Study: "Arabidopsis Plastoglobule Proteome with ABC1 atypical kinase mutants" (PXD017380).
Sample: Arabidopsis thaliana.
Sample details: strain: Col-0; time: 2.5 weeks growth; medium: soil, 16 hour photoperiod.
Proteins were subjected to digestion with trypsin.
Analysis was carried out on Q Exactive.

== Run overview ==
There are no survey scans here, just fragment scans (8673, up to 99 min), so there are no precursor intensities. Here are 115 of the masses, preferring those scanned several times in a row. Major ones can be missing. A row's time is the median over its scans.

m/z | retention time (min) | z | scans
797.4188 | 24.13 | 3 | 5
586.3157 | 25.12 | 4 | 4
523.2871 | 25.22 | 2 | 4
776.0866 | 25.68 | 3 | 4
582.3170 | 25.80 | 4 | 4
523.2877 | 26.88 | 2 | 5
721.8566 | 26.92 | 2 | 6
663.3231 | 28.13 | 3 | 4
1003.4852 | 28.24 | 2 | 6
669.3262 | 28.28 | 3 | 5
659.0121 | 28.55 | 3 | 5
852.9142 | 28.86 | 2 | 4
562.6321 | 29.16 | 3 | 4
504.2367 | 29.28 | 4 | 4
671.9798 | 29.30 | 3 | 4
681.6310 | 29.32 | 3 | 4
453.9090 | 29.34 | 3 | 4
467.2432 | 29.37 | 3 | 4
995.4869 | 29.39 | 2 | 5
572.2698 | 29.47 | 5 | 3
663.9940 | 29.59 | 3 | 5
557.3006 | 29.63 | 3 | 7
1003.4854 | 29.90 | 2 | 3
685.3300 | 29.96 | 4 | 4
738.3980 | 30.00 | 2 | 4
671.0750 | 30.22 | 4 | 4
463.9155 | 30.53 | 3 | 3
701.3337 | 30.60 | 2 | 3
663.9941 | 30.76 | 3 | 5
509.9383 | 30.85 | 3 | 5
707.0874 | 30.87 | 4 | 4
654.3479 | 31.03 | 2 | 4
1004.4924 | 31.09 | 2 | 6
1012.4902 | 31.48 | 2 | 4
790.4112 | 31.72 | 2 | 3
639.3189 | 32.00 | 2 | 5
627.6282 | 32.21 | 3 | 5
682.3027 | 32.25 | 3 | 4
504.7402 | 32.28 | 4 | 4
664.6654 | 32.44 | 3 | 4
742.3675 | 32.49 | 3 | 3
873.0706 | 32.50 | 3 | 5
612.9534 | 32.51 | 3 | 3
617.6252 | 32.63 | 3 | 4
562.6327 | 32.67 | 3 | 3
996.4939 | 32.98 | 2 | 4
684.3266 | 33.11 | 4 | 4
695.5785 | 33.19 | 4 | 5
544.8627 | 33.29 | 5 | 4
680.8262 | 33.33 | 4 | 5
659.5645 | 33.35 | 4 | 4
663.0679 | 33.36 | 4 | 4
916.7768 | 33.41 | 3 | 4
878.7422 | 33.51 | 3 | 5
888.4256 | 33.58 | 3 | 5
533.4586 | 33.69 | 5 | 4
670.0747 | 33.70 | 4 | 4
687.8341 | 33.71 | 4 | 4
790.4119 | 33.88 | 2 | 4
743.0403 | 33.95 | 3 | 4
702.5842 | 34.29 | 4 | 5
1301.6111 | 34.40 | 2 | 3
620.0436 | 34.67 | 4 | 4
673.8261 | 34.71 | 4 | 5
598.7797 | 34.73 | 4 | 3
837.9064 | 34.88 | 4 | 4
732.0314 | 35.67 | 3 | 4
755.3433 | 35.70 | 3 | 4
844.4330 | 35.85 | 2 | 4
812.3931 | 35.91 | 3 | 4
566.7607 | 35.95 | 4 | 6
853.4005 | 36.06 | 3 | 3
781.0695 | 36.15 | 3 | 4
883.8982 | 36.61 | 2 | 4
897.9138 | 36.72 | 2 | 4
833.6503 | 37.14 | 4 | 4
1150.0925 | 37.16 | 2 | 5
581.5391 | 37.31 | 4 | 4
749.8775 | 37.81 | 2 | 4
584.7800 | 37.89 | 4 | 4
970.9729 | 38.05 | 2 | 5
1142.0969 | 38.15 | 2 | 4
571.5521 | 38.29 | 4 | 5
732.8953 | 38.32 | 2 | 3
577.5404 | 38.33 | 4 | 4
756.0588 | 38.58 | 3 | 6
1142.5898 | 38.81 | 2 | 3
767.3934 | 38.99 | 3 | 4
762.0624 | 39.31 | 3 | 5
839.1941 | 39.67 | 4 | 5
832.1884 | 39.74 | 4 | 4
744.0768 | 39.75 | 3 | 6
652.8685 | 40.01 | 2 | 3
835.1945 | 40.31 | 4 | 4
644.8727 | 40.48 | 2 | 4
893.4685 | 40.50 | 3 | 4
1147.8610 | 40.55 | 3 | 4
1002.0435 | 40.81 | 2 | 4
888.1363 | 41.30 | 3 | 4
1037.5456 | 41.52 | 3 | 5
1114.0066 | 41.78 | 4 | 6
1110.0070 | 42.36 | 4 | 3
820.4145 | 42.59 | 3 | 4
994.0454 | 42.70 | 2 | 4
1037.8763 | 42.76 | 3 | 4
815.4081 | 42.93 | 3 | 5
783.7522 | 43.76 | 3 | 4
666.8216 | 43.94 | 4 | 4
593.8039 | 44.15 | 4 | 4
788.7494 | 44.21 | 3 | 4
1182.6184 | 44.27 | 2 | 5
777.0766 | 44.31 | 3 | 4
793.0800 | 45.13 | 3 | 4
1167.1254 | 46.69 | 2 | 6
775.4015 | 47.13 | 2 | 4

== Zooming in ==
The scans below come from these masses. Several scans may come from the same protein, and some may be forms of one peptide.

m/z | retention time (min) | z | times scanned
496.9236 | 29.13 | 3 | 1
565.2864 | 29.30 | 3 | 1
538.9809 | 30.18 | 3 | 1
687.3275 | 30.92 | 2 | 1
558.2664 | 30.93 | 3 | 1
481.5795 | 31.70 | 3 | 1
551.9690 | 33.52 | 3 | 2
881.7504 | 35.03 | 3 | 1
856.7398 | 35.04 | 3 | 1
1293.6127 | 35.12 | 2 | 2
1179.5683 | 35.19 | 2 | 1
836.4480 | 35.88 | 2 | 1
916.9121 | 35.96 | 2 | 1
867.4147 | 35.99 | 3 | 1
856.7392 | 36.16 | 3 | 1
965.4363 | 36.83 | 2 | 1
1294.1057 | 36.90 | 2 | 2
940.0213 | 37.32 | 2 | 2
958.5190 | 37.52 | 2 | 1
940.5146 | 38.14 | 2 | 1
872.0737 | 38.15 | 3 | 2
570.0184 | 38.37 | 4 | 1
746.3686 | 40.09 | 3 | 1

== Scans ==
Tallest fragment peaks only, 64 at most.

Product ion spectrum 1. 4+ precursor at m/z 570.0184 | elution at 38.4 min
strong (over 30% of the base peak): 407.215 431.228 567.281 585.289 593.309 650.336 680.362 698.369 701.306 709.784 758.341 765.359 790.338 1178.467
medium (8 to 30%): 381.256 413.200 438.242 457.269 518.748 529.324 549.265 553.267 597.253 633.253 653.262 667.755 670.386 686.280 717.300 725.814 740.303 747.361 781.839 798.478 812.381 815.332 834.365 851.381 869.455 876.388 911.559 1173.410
Possible sequences:
- LTESPGLINSSPYEDGWM[Oxidation]IK and an aluminium ion in place of three protons (+23.958 Da), position not fixed by the fragments | less likely
- LTESPGLINSSPYEDGW[Oxidation]MIK, carrying an aluminium ion in place of three protons (+23.958 Da) at an undetermined site | less likely
Fragment annotation (top candidate): {"b4-H2O": 413.200, "b6-H2O": 567.281, "b6": 585.289, "y4": 593.309, "y10 2+": 633.253, "y5": 650.336, "b7-H2O": 680.362, "b7": 698.369, "y6-H2O": 747.361, "y13-CH4SO 2+": 758.341, "y6": 765.359, "y13-NH3 2+": 781.839, "y13 2+": 790.338, "y9": 1178.467}

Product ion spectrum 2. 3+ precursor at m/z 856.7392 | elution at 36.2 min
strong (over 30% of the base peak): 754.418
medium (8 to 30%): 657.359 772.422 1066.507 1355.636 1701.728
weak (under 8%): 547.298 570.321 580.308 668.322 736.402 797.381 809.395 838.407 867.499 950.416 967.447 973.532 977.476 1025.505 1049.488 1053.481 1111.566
Possible sequences:
- NNAGYPHNVVFDEDEIPSGVD[Dehydrated]VAK | less likely
Fragment annotation: {"internal PHNVV": 547.298, "y6": 570.321, "y7": 657.359, "y8-H2O": 736.402, "y8": 754.418, "y9": 867.499, "b9-NH3": 950.416, "b9": 967.447, "b10-NH3": 1049.488, "b10": 1066.507, "y11": 1111.566, "y13": 1355.636, "b15": 1701.728}

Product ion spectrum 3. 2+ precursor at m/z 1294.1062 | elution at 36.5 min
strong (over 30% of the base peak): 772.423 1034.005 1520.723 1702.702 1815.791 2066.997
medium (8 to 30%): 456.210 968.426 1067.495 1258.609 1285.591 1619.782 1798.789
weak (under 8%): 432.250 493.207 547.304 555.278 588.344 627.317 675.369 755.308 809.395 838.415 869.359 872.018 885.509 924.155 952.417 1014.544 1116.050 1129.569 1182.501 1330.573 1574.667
Possible sequences:
- NN[Deamidated]AGYPHNVVFDEDEIPSGVDVAK | about even
- N[Deamidated]NAGYPHNVVFDEDEIPSGVDVAK | about even
Fragment annotation (top candidate): {"y4": 432.250, "internal PSGVD": 456.210, "internal PHNVV": 547.304, "internal PSGVDV": 555.278, "y6": 588.344, "y7": 675.369, "b7": 755.308, "y8": 772.423, "b8": 869.359, "y9": 885.509, "b9": 968.426, "y10": 1014.544, "y19 2+": 1034.005, "b10": 1067.495, "y11": 1129.569, "y12": 1258.609, "precursor-NH3 2+": 1285.591, "y14": 1520.723, "y15": 1619.782, "b15": 1702.702, "b16-NH3": 1798.789, "b16": 1815.791, "y19": 2066.997}

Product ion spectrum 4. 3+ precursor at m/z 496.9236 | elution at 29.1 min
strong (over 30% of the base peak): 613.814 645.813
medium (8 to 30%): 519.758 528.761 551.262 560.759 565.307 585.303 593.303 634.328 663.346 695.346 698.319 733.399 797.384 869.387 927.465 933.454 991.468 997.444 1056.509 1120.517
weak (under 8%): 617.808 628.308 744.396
Possible sequences:
- VVGLEGHVM[Oxidation]EQFK | almost certain
Fragment annotation: {"y9-CH4SO 2+": 528.761, "y9 2+": 560.759, "y11-CH4SO 2+": 613.814, "y11 2+": 645.813, "y12-CH4SO 2+": 663.346, "y12 2+": 695.346, "y5": 698.319, "y6": 797.384, "y8-CH4SO": 927.465, "y8": 991.468, "y9-CH4SO": 1056.509, "y9": 1120.517}

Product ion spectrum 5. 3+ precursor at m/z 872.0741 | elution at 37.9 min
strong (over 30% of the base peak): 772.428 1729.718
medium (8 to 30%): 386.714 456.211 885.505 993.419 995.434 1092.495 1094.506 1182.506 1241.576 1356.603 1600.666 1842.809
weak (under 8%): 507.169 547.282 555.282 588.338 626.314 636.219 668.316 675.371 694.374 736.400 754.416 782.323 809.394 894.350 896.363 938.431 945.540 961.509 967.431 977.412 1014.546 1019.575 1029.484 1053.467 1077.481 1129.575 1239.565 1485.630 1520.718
Possible sequences:
- [Formyl]-NNAGYPHNVVFDEDEIPSGVDVAK | more likely than not
Fragment annotation: {"y8 2+": 386.714, "internal PSGVD": 456.211, "internal PSGVDV": 555.282, "y6": 588.338, "y7": 675.371, "internal PHNVVF": 694.374, "y8-H2O": 754.416, "y8": 772.428, "b7": 782.323, "y9": 885.505, "b8": 896.363, "b9-H2O": 977.412, "b9": 995.434, "y10": 1014.546, "b10-NH3": 1077.481, "b10": 1094.506, "y11": 1129.575, "b11": 1241.576, "b12": 1356.603, "b13": 1485.630, "y14": 1520.718, "b14": 1600.666, "b15": 1729.718, "b16": 1842.809}

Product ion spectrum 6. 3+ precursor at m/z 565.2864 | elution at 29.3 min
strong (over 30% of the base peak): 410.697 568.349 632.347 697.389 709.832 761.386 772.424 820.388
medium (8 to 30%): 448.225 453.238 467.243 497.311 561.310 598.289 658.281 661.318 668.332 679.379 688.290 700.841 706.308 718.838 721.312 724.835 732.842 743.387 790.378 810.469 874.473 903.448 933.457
Possible sequences:
- VKPSSPAELEALM[Oxidation]GPK and an aluminium ion in place of three protons (+23.958 Da), position not fixed by the fragments | less likely
Fragment annotation: {"b8 2+": 410.697, "y4": 448.225, "b9 2+": 467.243, "y5-CH4SO": 497.311, "y5": 561.310, "y6-CH4SO": 568.349, "y11 2+": 598.289, "y6": 632.347, "y7-CH4SO": 697.389, "y14-H2O 2+": 724.835, "y7-H2O": 743.387, "y7": 761.386, "b8": 820.388, "y8": 874.473, "b9": 933.457}

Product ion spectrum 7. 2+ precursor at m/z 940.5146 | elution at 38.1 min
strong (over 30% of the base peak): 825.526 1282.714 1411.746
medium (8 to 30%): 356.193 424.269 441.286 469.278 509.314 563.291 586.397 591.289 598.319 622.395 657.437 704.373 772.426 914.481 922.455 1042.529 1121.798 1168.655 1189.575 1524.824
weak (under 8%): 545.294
Possible sequences:
- VGQAIENN[Deamidated]DLPAAGLVLGK | more likely than not
- VGQAIEN[Deamidated]NDLPAAGLVLGK | less likely
Fragment annotation (top candidate): {"b4": 356.193, "a5": 441.286, "b5": 469.278, "y6": 586.397, "b6": 598.319, "y7": 657.437, "y9": 825.526, "y12": 1168.655, "y13": 1282.714, "y14": 1411.746, "y15": 1524.824}

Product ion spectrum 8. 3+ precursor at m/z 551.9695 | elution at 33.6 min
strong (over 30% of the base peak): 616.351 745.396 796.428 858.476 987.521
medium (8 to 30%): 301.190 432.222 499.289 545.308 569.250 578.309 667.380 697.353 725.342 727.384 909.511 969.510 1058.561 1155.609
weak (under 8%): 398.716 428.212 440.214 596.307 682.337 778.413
Possible sequences:
- VKPSSPAELEALMGPK | almost certain
Fragment annotation: {"y3": 301.190, "b8 2+": 398.716, "y4": 432.222, "internal PSSPA": 440.214, "b5": 499.289, "y5": 545.308, "y11 2+": 578.309, "y6": 616.351, "b7": 667.380, "b14-NH3 2+": 697.353, "y7-H2O": 727.384, "y7": 745.396, "b8-H2O": 778.413, "b8": 796.428, "y8": 858.476, "b9": 909.511, "y9-H2O": 969.510, "y9": 987.521, "y10": 1058.561, "y11": 1155.609}

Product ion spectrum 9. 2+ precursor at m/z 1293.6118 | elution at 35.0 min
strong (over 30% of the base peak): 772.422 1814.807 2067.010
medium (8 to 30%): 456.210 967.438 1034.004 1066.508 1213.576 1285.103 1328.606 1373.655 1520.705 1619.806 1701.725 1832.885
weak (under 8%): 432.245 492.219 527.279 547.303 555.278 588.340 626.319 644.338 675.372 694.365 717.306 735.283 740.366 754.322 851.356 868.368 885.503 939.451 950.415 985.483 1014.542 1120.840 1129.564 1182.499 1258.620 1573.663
Possible sequences:
- NNAGYPHNVVFDEDEIPSGVDVAK | almost certain
Fragment annotation: {"y4": 432.245, "internal PSGVD": 456.210, "internal PHNVV": 547.303, "internal PSGVDV": 555.278, "y6": 588.340, "y7": 675.372, "internal PHNVVF": 694.365, "b7": 754.322, "y8": 772.422, "b15 2+": 851.356, "b8": 868.368, "y9": 885.503, "a9": 939.451, "b9-NH3": 950.415, "b9": 967.438, "y18 2+": 985.483, "y10": 1014.542, "y19 2+": 1034.004, "b10": 1066.508, "y11": 1129.564, "b11": 1213.576, "y12": 1258.620, "precursor-NH3 2+": 1285.103, "b12": 1328.606, "y13": 1373.655, "y14": 1520.705, "y15": 1619.806, "b15": 1701.725, "b16": 1814.807, "y17": 1832.885, "y19": 2067.010}

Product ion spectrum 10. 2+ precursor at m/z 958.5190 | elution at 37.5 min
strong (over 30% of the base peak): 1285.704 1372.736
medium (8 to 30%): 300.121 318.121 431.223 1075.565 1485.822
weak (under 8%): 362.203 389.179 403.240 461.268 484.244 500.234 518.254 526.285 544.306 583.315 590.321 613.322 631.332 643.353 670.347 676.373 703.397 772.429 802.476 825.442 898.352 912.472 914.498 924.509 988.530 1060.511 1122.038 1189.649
Possible sequences:
- TSEILSPISGEVIEVNTK | almost certain
Fragment annotation: {"b3-H2O": 300.121, "y3": 362.203, "y4": 461.268, "internal PISGE": 484.244, "b5-H2O": 526.285, "b5": 544.306, "internal PISGEV": 583.315, "y5": 590.321, "b6-H2O": 613.322, "b6": 631.332, "y12 2+": 643.353, "y6": 703.397, "y7": 802.476, "y8-NH3": 914.498, "y9": 988.530, "y10": 1075.565, "y12": 1285.704, "y13": 1372.736, "y14": 1485.822}

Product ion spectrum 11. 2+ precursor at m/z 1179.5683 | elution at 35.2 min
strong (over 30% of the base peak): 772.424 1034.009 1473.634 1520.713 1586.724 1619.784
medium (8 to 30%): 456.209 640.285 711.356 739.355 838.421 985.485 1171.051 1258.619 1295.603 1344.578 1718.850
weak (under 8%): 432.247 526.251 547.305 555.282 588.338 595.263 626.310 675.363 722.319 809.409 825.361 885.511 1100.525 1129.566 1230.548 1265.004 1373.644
Against scan 9, this peptide measures about 228.09 Da lighter. The peaks in common include that scan's y8, y9, y11, y12, y13, y14, y15 and y19 2+. Shifted by that mass: that scan's b8 to 640.285 (b6 here), b9 to 739.355 (b7 here), b10 to 838.421 (b8 here), b11 to 985.485 (b9 here), b12 to 1100.525 (b10 here).
Possible sequences:
- AGYPHNVVFDEDEIPSGVDVAK | almost certain
Fragment annotation: {"y4": 432.247, "internal PSGVD": 456.209, "b5": 526.251, "internal PSGVDV": 555.282, "y6": 588.338, "b6": 640.285, "y7": 675.363, "a7": 711.356, "b7-NH3": 722.319, "b7": 739.355, "y8": 772.424, "b8": 838.421, "y9": 885.511, "b9": 985.485, "y19 2+": 1034.009, "b10": 1100.525, "y11": 1129.566, "precursor-NH3 2+": 1171.051, "y12": 1258.619, "b12": 1344.578, "y13": 1373.644, "b13": 1473.634, "y14": 1520.713, "b14": 1586.724, "y15": 1619.784, "y16": 1718.850}

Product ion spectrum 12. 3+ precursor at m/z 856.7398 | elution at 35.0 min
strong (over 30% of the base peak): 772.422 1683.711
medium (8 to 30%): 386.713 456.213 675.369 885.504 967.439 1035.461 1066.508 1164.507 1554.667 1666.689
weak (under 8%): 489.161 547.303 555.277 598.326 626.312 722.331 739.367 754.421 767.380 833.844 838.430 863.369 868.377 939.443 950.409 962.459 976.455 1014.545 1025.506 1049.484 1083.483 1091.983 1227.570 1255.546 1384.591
Possible sequences:
- NNAGYPHNVVFD[Dehydrated]EDEIPSGVDVAK | less likely
- NNAGYPHNVVFDED[Dehydrated]EIPSGVDVAK | less likely
- NNAGYPHNVVFDE[Dehydrated]DEIPSGVDVAK | less likely
Fragment annotation (top candidate): {"y8 2+": 386.713, "internal FD[Dehydrated]ED": 489.161, "internal PHNVV": 547.303, "internal PSGVDV": 555.277, "y7": 675.369, "y8-H2O": 754.421, "y8": 772.422, "b15-NH3 2+": 833.844, "b8": 868.377, "y9": 885.504, "a9": 939.443, "b9-NH3": 950.409, "b9": 967.439, "y10": 1014.545, "b10-NH3": 1049.484, "b10": 1066.508, "y23 2+": 1227.570, "b14": 1554.667, "b15-NH3": 1666.689, "b15": 1683.711}

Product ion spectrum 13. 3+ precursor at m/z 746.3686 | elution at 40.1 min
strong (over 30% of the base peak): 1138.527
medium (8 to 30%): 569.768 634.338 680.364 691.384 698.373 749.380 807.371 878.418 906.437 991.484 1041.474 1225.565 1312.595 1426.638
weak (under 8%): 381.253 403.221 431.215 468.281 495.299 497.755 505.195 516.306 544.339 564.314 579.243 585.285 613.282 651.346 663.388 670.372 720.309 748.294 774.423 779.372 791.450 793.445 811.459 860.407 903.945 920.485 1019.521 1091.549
Possible sequences:
- LTESPGLINSSPYEDGWMIK | almost certain
Fragment annotation: {"internal PGLI": 381.253, "a4": 403.221, "b4": 431.215, "internal PYED": 505.195, "y9 2+": 569.768, "b6": 585.285, "y10 2+": 613.282, "y5": 634.338, "b7-H2O": 680.364, "b7": 698.373, "internal PYEDGW": 748.294, "b8-H2O": 793.445, "b8": 811.459, "y7-H2O": 860.407, "y7": 878.418, "y16 2+": 903.945, "y8": 1041.474, "y9": 1138.527, "y10": 1225.565, "y11": 1312.595, "y12": 1426.638}

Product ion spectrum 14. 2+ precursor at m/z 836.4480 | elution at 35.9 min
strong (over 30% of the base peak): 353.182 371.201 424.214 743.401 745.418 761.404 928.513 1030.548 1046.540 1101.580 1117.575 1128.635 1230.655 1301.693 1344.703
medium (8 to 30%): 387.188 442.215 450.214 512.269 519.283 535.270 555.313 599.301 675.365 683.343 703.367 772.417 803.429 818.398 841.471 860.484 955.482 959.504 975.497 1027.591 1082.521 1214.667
Possible sequences:
- EQLALAADVP[Oxidation]LTAESK | more likely than not
Fragment annotation: {"b3-H2O": 353.182, "b4-H2O": 424.214, "y5": 535.270, "b5": 555.313, "y7-H2O": 743.401, "y7": 761.404, "y9": 975.497, "y10": 1046.540, "y11": 1117.575, "y12": 1230.655, "y13": 1301.693}

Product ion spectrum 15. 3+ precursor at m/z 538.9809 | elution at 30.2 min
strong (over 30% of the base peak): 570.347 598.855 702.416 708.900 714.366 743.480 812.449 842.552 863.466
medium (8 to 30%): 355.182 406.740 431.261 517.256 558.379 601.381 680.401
Possible sequences:
- VVGYGPEAVK[Carbamidomethyl]GQLIK | less likely
Fragment annotation: {"y10 2+": 570.347, "y11 2+": 598.855, "y13 2+": 708.900, "y6": 743.480, "y7": 842.552}

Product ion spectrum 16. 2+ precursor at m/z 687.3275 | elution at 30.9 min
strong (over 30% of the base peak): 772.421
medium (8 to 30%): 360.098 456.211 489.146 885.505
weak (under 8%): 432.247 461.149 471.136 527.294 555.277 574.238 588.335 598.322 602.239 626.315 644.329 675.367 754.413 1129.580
Compared with scan 11, the neutral mass is about 984.48 Da lighter. The peaks in common include scan 11's y4, y6, y7, y8, y9 and y11. Moved by the same mass: that scan's b13 to 489.146 (b4 here), b14 to 602.239 (b5 here).
Possible sequences:
- DEDEIPSGVDVAK | almost certain
Fragment annotation: {"y4": 432.247, "internal PSGVD": 456.211, "a4": 461.149, "b4-H2O": 471.136, "b4": 489.146, "internal PSGVDV": 555.277, "a5": 574.238, "y6": 588.335, "b5": 602.239, "y7": 675.367, "y8-H2O": 754.413, "y8": 772.421, "y9": 885.505, "y11": 1129.580}

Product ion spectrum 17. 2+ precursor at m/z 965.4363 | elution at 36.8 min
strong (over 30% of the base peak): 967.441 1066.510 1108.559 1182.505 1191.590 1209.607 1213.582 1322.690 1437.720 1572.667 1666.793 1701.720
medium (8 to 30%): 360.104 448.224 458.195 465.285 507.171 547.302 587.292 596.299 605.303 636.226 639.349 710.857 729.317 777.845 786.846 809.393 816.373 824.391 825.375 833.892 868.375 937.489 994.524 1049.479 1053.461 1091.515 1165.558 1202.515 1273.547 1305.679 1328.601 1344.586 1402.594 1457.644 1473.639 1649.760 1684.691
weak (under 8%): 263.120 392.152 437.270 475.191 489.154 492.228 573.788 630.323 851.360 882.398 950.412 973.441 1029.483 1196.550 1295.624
Against scan 9, this peptide measures about 656.35 Da lighter. Shared peaks include that scan's b8, b9, b10, b11, b12, b15 and b15 2+.
Possible sequences:
- NNAGYPHNVVFDEDEIP | almost certain
Fragment annotation: {"internal DED": 360.104, "internal FDED": 507.171, "internal PHNVV": 547.302, "b13 2+": 729.317, "b14-H2O 2+": 777.845, "b14 2+": 786.846, "b15 2+": 851.360, "b8": 868.375, "b9-NH3": 950.412, "b9": 967.441, "b10-NH3": 1049.479, "b10": 1066.510, "b11-NH3": 1196.550, "b11": 1213.582, "b12": 1328.601, "b13": 1457.644, "b14": 1572.667, "b15-NH3": 1684.691, "b15": 1701.720}

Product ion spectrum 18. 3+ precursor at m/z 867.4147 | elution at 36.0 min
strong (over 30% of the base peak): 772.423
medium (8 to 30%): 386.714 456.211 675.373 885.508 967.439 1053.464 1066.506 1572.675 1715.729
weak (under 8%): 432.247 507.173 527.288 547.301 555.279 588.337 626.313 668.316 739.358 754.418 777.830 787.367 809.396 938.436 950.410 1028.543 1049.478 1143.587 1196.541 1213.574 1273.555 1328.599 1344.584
Possible sequences:
- NNAGYPHNVVFDEDE[Methyl]IPSGVDVAK | less likely
- NNAGYPHNVVFDED[Methyl]EIPSGVDVAK | less likely
Fragment annotation (top candidate): {"y8 2+": 386.714, "y4": 432.247, "internal PSGVD": 456.211, "internal FDED": 507.173, "internal PHNVV": 547.301, "internal PSGVDV": 555.279, "y6": 588.337, "y7": 675.373, "y8-H2O": 754.418, "y8": 772.423, "b14-H2O 2+": 777.830, "y9": 885.508, "b9-NH3": 950.410, "b9": 967.439, "b10-NH3": 1049.478, "b10": 1066.506, "y11": 1143.587, "b11-NH3": 1196.541, "b11": 1213.574, "b12": 1328.599, "b14": 1572.675, "b15": 1715.729}

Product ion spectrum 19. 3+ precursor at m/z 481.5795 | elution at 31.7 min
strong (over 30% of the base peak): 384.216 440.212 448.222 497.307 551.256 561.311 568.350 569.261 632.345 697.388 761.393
Possible sequences:
- PSSPAELEALM[Oxidation]GPK | more likely than not
- PSSPAELESLMGPK | less likely
- PSSPAELEALMGP[Oxidation]K | less likely
Fragment annotation (top candidate): {"b5": 440.212, "y4": 448.222, "y5-CH4SO": 497.307, "b6-H2O": 551.256, "y5": 561.311, "y6-CH4SO": 568.350, "b6": 569.261, "y6": 632.345, "y7-CH4SO": 697.388, "y7": 761.393}

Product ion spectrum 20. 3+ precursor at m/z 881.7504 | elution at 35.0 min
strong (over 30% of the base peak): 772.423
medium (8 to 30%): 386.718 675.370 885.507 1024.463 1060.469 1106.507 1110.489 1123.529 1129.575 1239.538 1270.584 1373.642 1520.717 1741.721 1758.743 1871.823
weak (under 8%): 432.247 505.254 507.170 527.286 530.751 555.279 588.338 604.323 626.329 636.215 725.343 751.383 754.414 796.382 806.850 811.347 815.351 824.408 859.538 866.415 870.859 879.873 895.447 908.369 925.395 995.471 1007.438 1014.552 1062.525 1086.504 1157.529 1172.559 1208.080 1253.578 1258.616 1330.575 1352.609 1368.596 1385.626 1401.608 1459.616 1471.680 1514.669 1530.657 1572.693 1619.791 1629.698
Compared with scan 9, this peptide measures about 57.02 Da heavier. Shared peaks include scan 9's y8, y9, y10, y11, y12, y13, y14 and y15. Moved by the same mass: scan 9's b7 to 811.347, b8 to 925.395, b9 to 1024.463, b10 to 1123.529, b12 to 1385.626.
Possible sequences:
- NNAGYPH[Carbamidomethyl]NVVFDEDEIPSGVDVAK | more likely than not
Fragment annotation: {"y8 2+": 386.718, "y4": 432.247, "internal PH[Carbamidomethyl]NV": 505.254, "internal FDED": 507.170, "internal PSGVDV": 555.279, "y6": 588.338, "internal PH[Carbamidomethyl]NVV": 604.323, "y7": 675.370, "y8-H2O": 754.414, "y8": 772.423, "b7": 811.347, "b14 2+": 815.351, "b15-H2O 2+": 870.859, "b15 2+": 879.873, "y9": 885.507, "b8-NH3": 908.369, "b8": 925.395, "b9-NH3": 1007.438, "y10": 1014.552, "b9": 1024.463, "y19 2+": 1062.525, "b20 2+": 1106.507, "b10": 1123.529, "y11": 1129.575, "y21 2+": 1172.559, "y22 2+": 1208.080, "b11-NH3": 1253.578, "y12": 1258.616, "b12-NH3": 1368.596, "y13": 1373.642, "b12": 1385.626, "b13": 1514.669, "y14": 1520.717, "y15": 1619.791, "b14": 1629.698, "b15-NH3": 1741.721, "b15": 1758.743, "b16": 1871.823}

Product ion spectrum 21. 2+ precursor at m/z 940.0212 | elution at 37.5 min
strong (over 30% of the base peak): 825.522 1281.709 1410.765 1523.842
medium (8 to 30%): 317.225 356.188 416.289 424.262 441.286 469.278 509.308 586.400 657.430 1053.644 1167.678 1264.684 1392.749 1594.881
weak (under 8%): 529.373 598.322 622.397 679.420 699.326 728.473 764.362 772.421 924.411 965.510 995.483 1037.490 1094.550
Possible sequences:
- VGQAIENNDLPAAGLVLGK | almost certain
Fragment annotation: {"y3": 317.225, "b4": 356.188, "y4": 416.289, "a5": 441.286, "b5": 469.278, "internal PAAGLV": 509.308, "y5": 529.373, "y6": 586.400, "b6": 598.322, "y7": 657.430, "y8": 728.473, "y9": 825.522, "b9-NH3": 924.411, "b10-NH3": 1037.490, "y11": 1053.644, "y12": 1167.678, "y13-NH3": 1264.684, "y13": 1281.709, "y14-H2O": 1392.749, "y14": 1410.765, "y15": 1523.842, "y16": 1594.881}

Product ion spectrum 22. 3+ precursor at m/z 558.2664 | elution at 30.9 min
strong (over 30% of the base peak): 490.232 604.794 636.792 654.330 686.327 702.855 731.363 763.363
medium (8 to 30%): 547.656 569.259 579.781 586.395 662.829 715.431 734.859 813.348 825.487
Possible sequences:
- FGPVDTSRPGM[Oxidation]FSMK | about even
- FGPVDTSRPGMFSM[Oxidation]K | less likely
Fragment annotation (top candidate): {"y11-CH4SO 2+": 604.794, "y11 2+": 636.792, "y12-CH4SO 2+": 654.330, "y12 2+": 686.327, "y13-CH4SO 2+": 702.855, "y14-CH4SO 2+": 731.363, "y13 2+": 734.859, "y14 2+": 763.363}

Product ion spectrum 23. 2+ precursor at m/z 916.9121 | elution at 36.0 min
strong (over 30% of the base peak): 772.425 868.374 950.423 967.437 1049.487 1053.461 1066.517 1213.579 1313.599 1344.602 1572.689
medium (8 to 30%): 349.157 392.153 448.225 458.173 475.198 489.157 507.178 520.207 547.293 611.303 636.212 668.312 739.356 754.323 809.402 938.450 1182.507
Against scan 17, the neutral mass is about 97.05 Da lighter. The peaks in common include that scan's b8, b9, b10, b11 and b14.
Possible sequences:
- NNAGYPHNVVFDEDEI | highly likely
Fragment annotation: {"b5": 520.207, "b7": 754.323, "b8": 868.374, "b9-NH3": 950.423, "b9": 967.437, "b10-NH3": 1049.487, "b10": 1066.517, "b11": 1213.579, "y11": 1313.599, "b14": 1572.689}

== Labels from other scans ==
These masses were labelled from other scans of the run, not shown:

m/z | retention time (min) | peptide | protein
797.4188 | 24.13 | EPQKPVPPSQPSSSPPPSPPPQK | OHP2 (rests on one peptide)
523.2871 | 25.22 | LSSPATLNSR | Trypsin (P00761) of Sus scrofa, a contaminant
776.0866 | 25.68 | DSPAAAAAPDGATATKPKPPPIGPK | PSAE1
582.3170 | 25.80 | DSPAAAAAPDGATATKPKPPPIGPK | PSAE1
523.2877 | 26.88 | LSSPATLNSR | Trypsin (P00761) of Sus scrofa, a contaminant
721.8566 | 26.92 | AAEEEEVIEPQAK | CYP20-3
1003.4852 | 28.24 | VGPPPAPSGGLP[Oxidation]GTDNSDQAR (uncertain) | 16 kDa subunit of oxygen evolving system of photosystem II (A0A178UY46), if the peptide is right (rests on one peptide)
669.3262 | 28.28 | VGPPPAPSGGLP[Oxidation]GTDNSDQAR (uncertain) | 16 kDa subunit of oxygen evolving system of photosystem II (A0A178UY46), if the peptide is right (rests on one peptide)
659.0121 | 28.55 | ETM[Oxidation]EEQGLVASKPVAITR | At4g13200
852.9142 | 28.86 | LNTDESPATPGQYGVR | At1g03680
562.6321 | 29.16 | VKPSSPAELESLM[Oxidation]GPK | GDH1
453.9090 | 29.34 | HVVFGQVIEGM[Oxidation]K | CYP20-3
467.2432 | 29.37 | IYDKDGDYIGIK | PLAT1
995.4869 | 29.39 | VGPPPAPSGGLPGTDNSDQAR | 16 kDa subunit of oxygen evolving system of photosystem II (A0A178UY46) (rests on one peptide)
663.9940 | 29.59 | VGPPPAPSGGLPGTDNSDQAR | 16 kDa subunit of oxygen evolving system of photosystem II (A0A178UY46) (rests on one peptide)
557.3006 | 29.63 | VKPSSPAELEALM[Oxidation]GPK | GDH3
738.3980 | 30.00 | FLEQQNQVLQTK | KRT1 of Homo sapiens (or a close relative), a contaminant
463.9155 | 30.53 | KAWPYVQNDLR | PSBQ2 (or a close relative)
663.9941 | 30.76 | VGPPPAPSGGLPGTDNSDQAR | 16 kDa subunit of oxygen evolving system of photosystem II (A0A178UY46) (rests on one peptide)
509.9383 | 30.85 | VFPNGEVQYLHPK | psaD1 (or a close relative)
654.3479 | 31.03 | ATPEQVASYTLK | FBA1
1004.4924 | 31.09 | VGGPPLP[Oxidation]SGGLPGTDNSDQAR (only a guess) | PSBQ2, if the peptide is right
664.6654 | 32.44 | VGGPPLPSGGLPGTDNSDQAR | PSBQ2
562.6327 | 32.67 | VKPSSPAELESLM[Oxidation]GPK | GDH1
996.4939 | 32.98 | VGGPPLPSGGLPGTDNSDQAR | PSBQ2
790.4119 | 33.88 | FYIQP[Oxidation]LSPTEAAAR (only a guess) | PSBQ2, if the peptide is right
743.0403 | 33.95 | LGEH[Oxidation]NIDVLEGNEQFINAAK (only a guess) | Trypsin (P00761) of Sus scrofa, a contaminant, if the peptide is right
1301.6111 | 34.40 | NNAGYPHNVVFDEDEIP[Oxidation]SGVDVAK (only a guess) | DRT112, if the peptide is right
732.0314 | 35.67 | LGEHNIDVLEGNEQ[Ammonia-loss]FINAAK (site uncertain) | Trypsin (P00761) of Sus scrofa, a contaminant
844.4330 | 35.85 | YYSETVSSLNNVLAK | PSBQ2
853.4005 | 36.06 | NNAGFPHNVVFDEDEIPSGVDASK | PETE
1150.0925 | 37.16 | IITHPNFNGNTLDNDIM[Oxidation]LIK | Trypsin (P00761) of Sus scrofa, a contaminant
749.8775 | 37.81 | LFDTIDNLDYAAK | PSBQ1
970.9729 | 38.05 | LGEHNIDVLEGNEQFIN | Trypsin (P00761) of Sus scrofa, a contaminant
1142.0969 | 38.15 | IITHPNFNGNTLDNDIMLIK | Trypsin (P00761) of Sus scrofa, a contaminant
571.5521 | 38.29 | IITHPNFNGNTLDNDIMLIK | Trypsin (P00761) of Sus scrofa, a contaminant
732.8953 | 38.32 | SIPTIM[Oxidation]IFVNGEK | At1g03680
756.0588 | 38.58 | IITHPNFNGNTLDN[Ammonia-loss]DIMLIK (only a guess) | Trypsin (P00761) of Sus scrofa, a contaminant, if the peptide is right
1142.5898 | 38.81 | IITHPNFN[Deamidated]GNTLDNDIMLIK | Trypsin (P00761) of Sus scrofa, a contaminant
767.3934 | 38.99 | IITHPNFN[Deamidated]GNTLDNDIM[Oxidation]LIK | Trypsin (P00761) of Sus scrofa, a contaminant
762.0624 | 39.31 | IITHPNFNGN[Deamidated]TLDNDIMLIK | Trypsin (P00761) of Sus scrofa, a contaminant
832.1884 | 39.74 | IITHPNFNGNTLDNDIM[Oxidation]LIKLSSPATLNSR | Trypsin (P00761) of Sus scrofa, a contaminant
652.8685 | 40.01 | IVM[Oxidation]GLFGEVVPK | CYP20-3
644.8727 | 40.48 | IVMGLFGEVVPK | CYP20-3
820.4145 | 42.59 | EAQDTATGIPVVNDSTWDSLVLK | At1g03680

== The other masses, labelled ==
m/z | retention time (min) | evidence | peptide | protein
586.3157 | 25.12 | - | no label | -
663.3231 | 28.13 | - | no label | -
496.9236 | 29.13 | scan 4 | VVGLEGHVM[Oxidation]EQFK | hypothetical protein (A0A7G2EQP0)
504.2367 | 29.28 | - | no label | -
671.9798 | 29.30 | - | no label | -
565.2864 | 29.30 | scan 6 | VKPSSPAELEALM[Oxidation]GPK + an aluminium ion in place of three protons (+23.958 Da) (site open) (only a guess) | GDH3, if the peptide is right
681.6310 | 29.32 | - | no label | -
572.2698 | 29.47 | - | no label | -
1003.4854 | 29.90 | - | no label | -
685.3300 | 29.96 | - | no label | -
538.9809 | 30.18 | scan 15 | VVGYGPEAVK[Carbamidomethyl]GQLIK (only a guess) | FKBP13, if the peptide is right
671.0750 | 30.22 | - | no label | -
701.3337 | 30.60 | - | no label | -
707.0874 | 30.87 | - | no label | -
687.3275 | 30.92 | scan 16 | DEDEIPSGVDVAK | DRT112
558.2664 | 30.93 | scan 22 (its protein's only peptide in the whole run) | FGPVDTSRPGM[Oxidation]FSMK (site uncertain) | ACBP6 (rests on one peptide)
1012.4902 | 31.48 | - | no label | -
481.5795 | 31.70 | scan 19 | PSSPAELEALM[Oxidation]GPK (uncertain) | GDH3, if the peptide is right
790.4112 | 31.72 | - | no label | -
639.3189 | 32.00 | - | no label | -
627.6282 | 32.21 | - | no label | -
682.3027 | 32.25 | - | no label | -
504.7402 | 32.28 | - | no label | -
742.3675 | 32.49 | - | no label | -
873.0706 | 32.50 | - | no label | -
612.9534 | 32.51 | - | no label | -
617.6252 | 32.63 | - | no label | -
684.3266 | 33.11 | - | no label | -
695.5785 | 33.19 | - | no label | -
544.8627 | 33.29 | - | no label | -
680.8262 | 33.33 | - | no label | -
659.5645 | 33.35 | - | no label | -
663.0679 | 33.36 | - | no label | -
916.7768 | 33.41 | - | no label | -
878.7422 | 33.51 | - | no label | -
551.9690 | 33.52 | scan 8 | VKPSSPAELEALMGPK | GDH3
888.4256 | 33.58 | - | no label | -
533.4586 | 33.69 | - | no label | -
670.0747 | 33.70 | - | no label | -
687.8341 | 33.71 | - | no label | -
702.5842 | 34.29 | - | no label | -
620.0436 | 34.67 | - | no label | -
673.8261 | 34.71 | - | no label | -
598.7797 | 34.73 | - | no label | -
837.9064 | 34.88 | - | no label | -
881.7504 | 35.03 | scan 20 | NNAGYPH[Carbamidomethyl]NVVFDEDEIPSGVDVAK (uncertain) | DRT112, if the peptide is right
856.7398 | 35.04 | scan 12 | NNAGYPHNVVFD[Dehydrated]EDEIPSGVDVAK (only a guess) | DRT112, if the peptide is right
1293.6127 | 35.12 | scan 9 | NNAGYPHNVVFDEDEIPSGVDVAK | DRT112
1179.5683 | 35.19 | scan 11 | AGYPHNVVFDEDEIPSGVDVAK | DRT112
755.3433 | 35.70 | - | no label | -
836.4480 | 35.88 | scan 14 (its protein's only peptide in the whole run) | EQLALAADVP[Oxidation]LTAESK (uncertain) | ACP4, if the peptide is right (rests on one peptide)
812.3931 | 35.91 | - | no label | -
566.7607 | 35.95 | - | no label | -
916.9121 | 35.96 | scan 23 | NNAGYPHNVVFDEDEI | DRT112
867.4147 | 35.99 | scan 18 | NNAGYPHNVVFDEDE[Methyl]IPSGVDVAK (only a guess) | DRT112, if the peptide is right
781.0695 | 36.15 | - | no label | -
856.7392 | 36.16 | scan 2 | NNAGYPHNVVFDEDEIPSGVD[Dehydrated]VAK (only a guess) | DRT112, if the peptide is right
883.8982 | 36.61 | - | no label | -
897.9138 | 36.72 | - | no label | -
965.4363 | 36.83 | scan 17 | NNAGYPHNVVFDEDEIP | DRT112
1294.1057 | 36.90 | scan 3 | NN[Deamidated]AGYPHNVVFDEDEIPSGVDVAK (site uncertain) | DRT112
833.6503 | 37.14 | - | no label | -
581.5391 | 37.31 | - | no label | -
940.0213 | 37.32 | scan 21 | VGQAIENNDLPAAGLVLGK | At4g02530
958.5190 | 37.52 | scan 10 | TSEILSPISGEVIEVNTK | GDH3
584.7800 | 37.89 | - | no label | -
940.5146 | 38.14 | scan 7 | VGQAIENN[Deamidated]DLPAAGLVLGK (site uncertain) | At4g02530
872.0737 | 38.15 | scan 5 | [Formyl]-NNAGYPHNVVFDEDEIPSGVDVAK (uncertain) | DRT112, if the peptide is right
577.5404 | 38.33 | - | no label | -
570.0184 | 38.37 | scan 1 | LTESPGLINSSPYEDGWM[Oxidation]IK plus an aluminium ion in place of three protons (+23.958 Da), site not determined (only a guess) | GDH3 (or a close relative), if the peptide is right
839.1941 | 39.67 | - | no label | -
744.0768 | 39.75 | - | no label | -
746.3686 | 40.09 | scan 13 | LTESPGLINSSPYEDGWMIK | GDH3 (or a close relative)
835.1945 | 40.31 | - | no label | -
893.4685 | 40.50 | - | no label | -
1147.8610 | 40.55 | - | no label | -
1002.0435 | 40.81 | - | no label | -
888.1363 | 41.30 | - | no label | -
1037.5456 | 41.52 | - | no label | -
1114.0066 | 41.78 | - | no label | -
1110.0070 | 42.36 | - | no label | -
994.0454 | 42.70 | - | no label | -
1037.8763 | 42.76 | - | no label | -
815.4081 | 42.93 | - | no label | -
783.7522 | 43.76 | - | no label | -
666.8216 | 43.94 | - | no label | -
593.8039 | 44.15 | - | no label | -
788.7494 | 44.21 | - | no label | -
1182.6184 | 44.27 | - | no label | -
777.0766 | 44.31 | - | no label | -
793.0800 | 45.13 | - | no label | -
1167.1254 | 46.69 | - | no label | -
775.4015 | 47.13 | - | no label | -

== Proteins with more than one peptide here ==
- Scans 3, 9, 11, 16, 17 and 23: 5 peptides of Plastocyanin major isoform, chloroplastic (DRT112, P42699). These scans cover residues 99-122 of its 167 residues. Scans 2, 5, 12, 18 and 20 may belong here too.
- Scans 8, 10 and 13: 3 peptides of Glycine cleavage system H protein 3, mitochondrial (GDH3, Q9LQL0). These scans cover residues 100-153 of its 166 residues. 1 of the peptides could also come from a close relative. Scans 1, 6 and 19 may belong here too.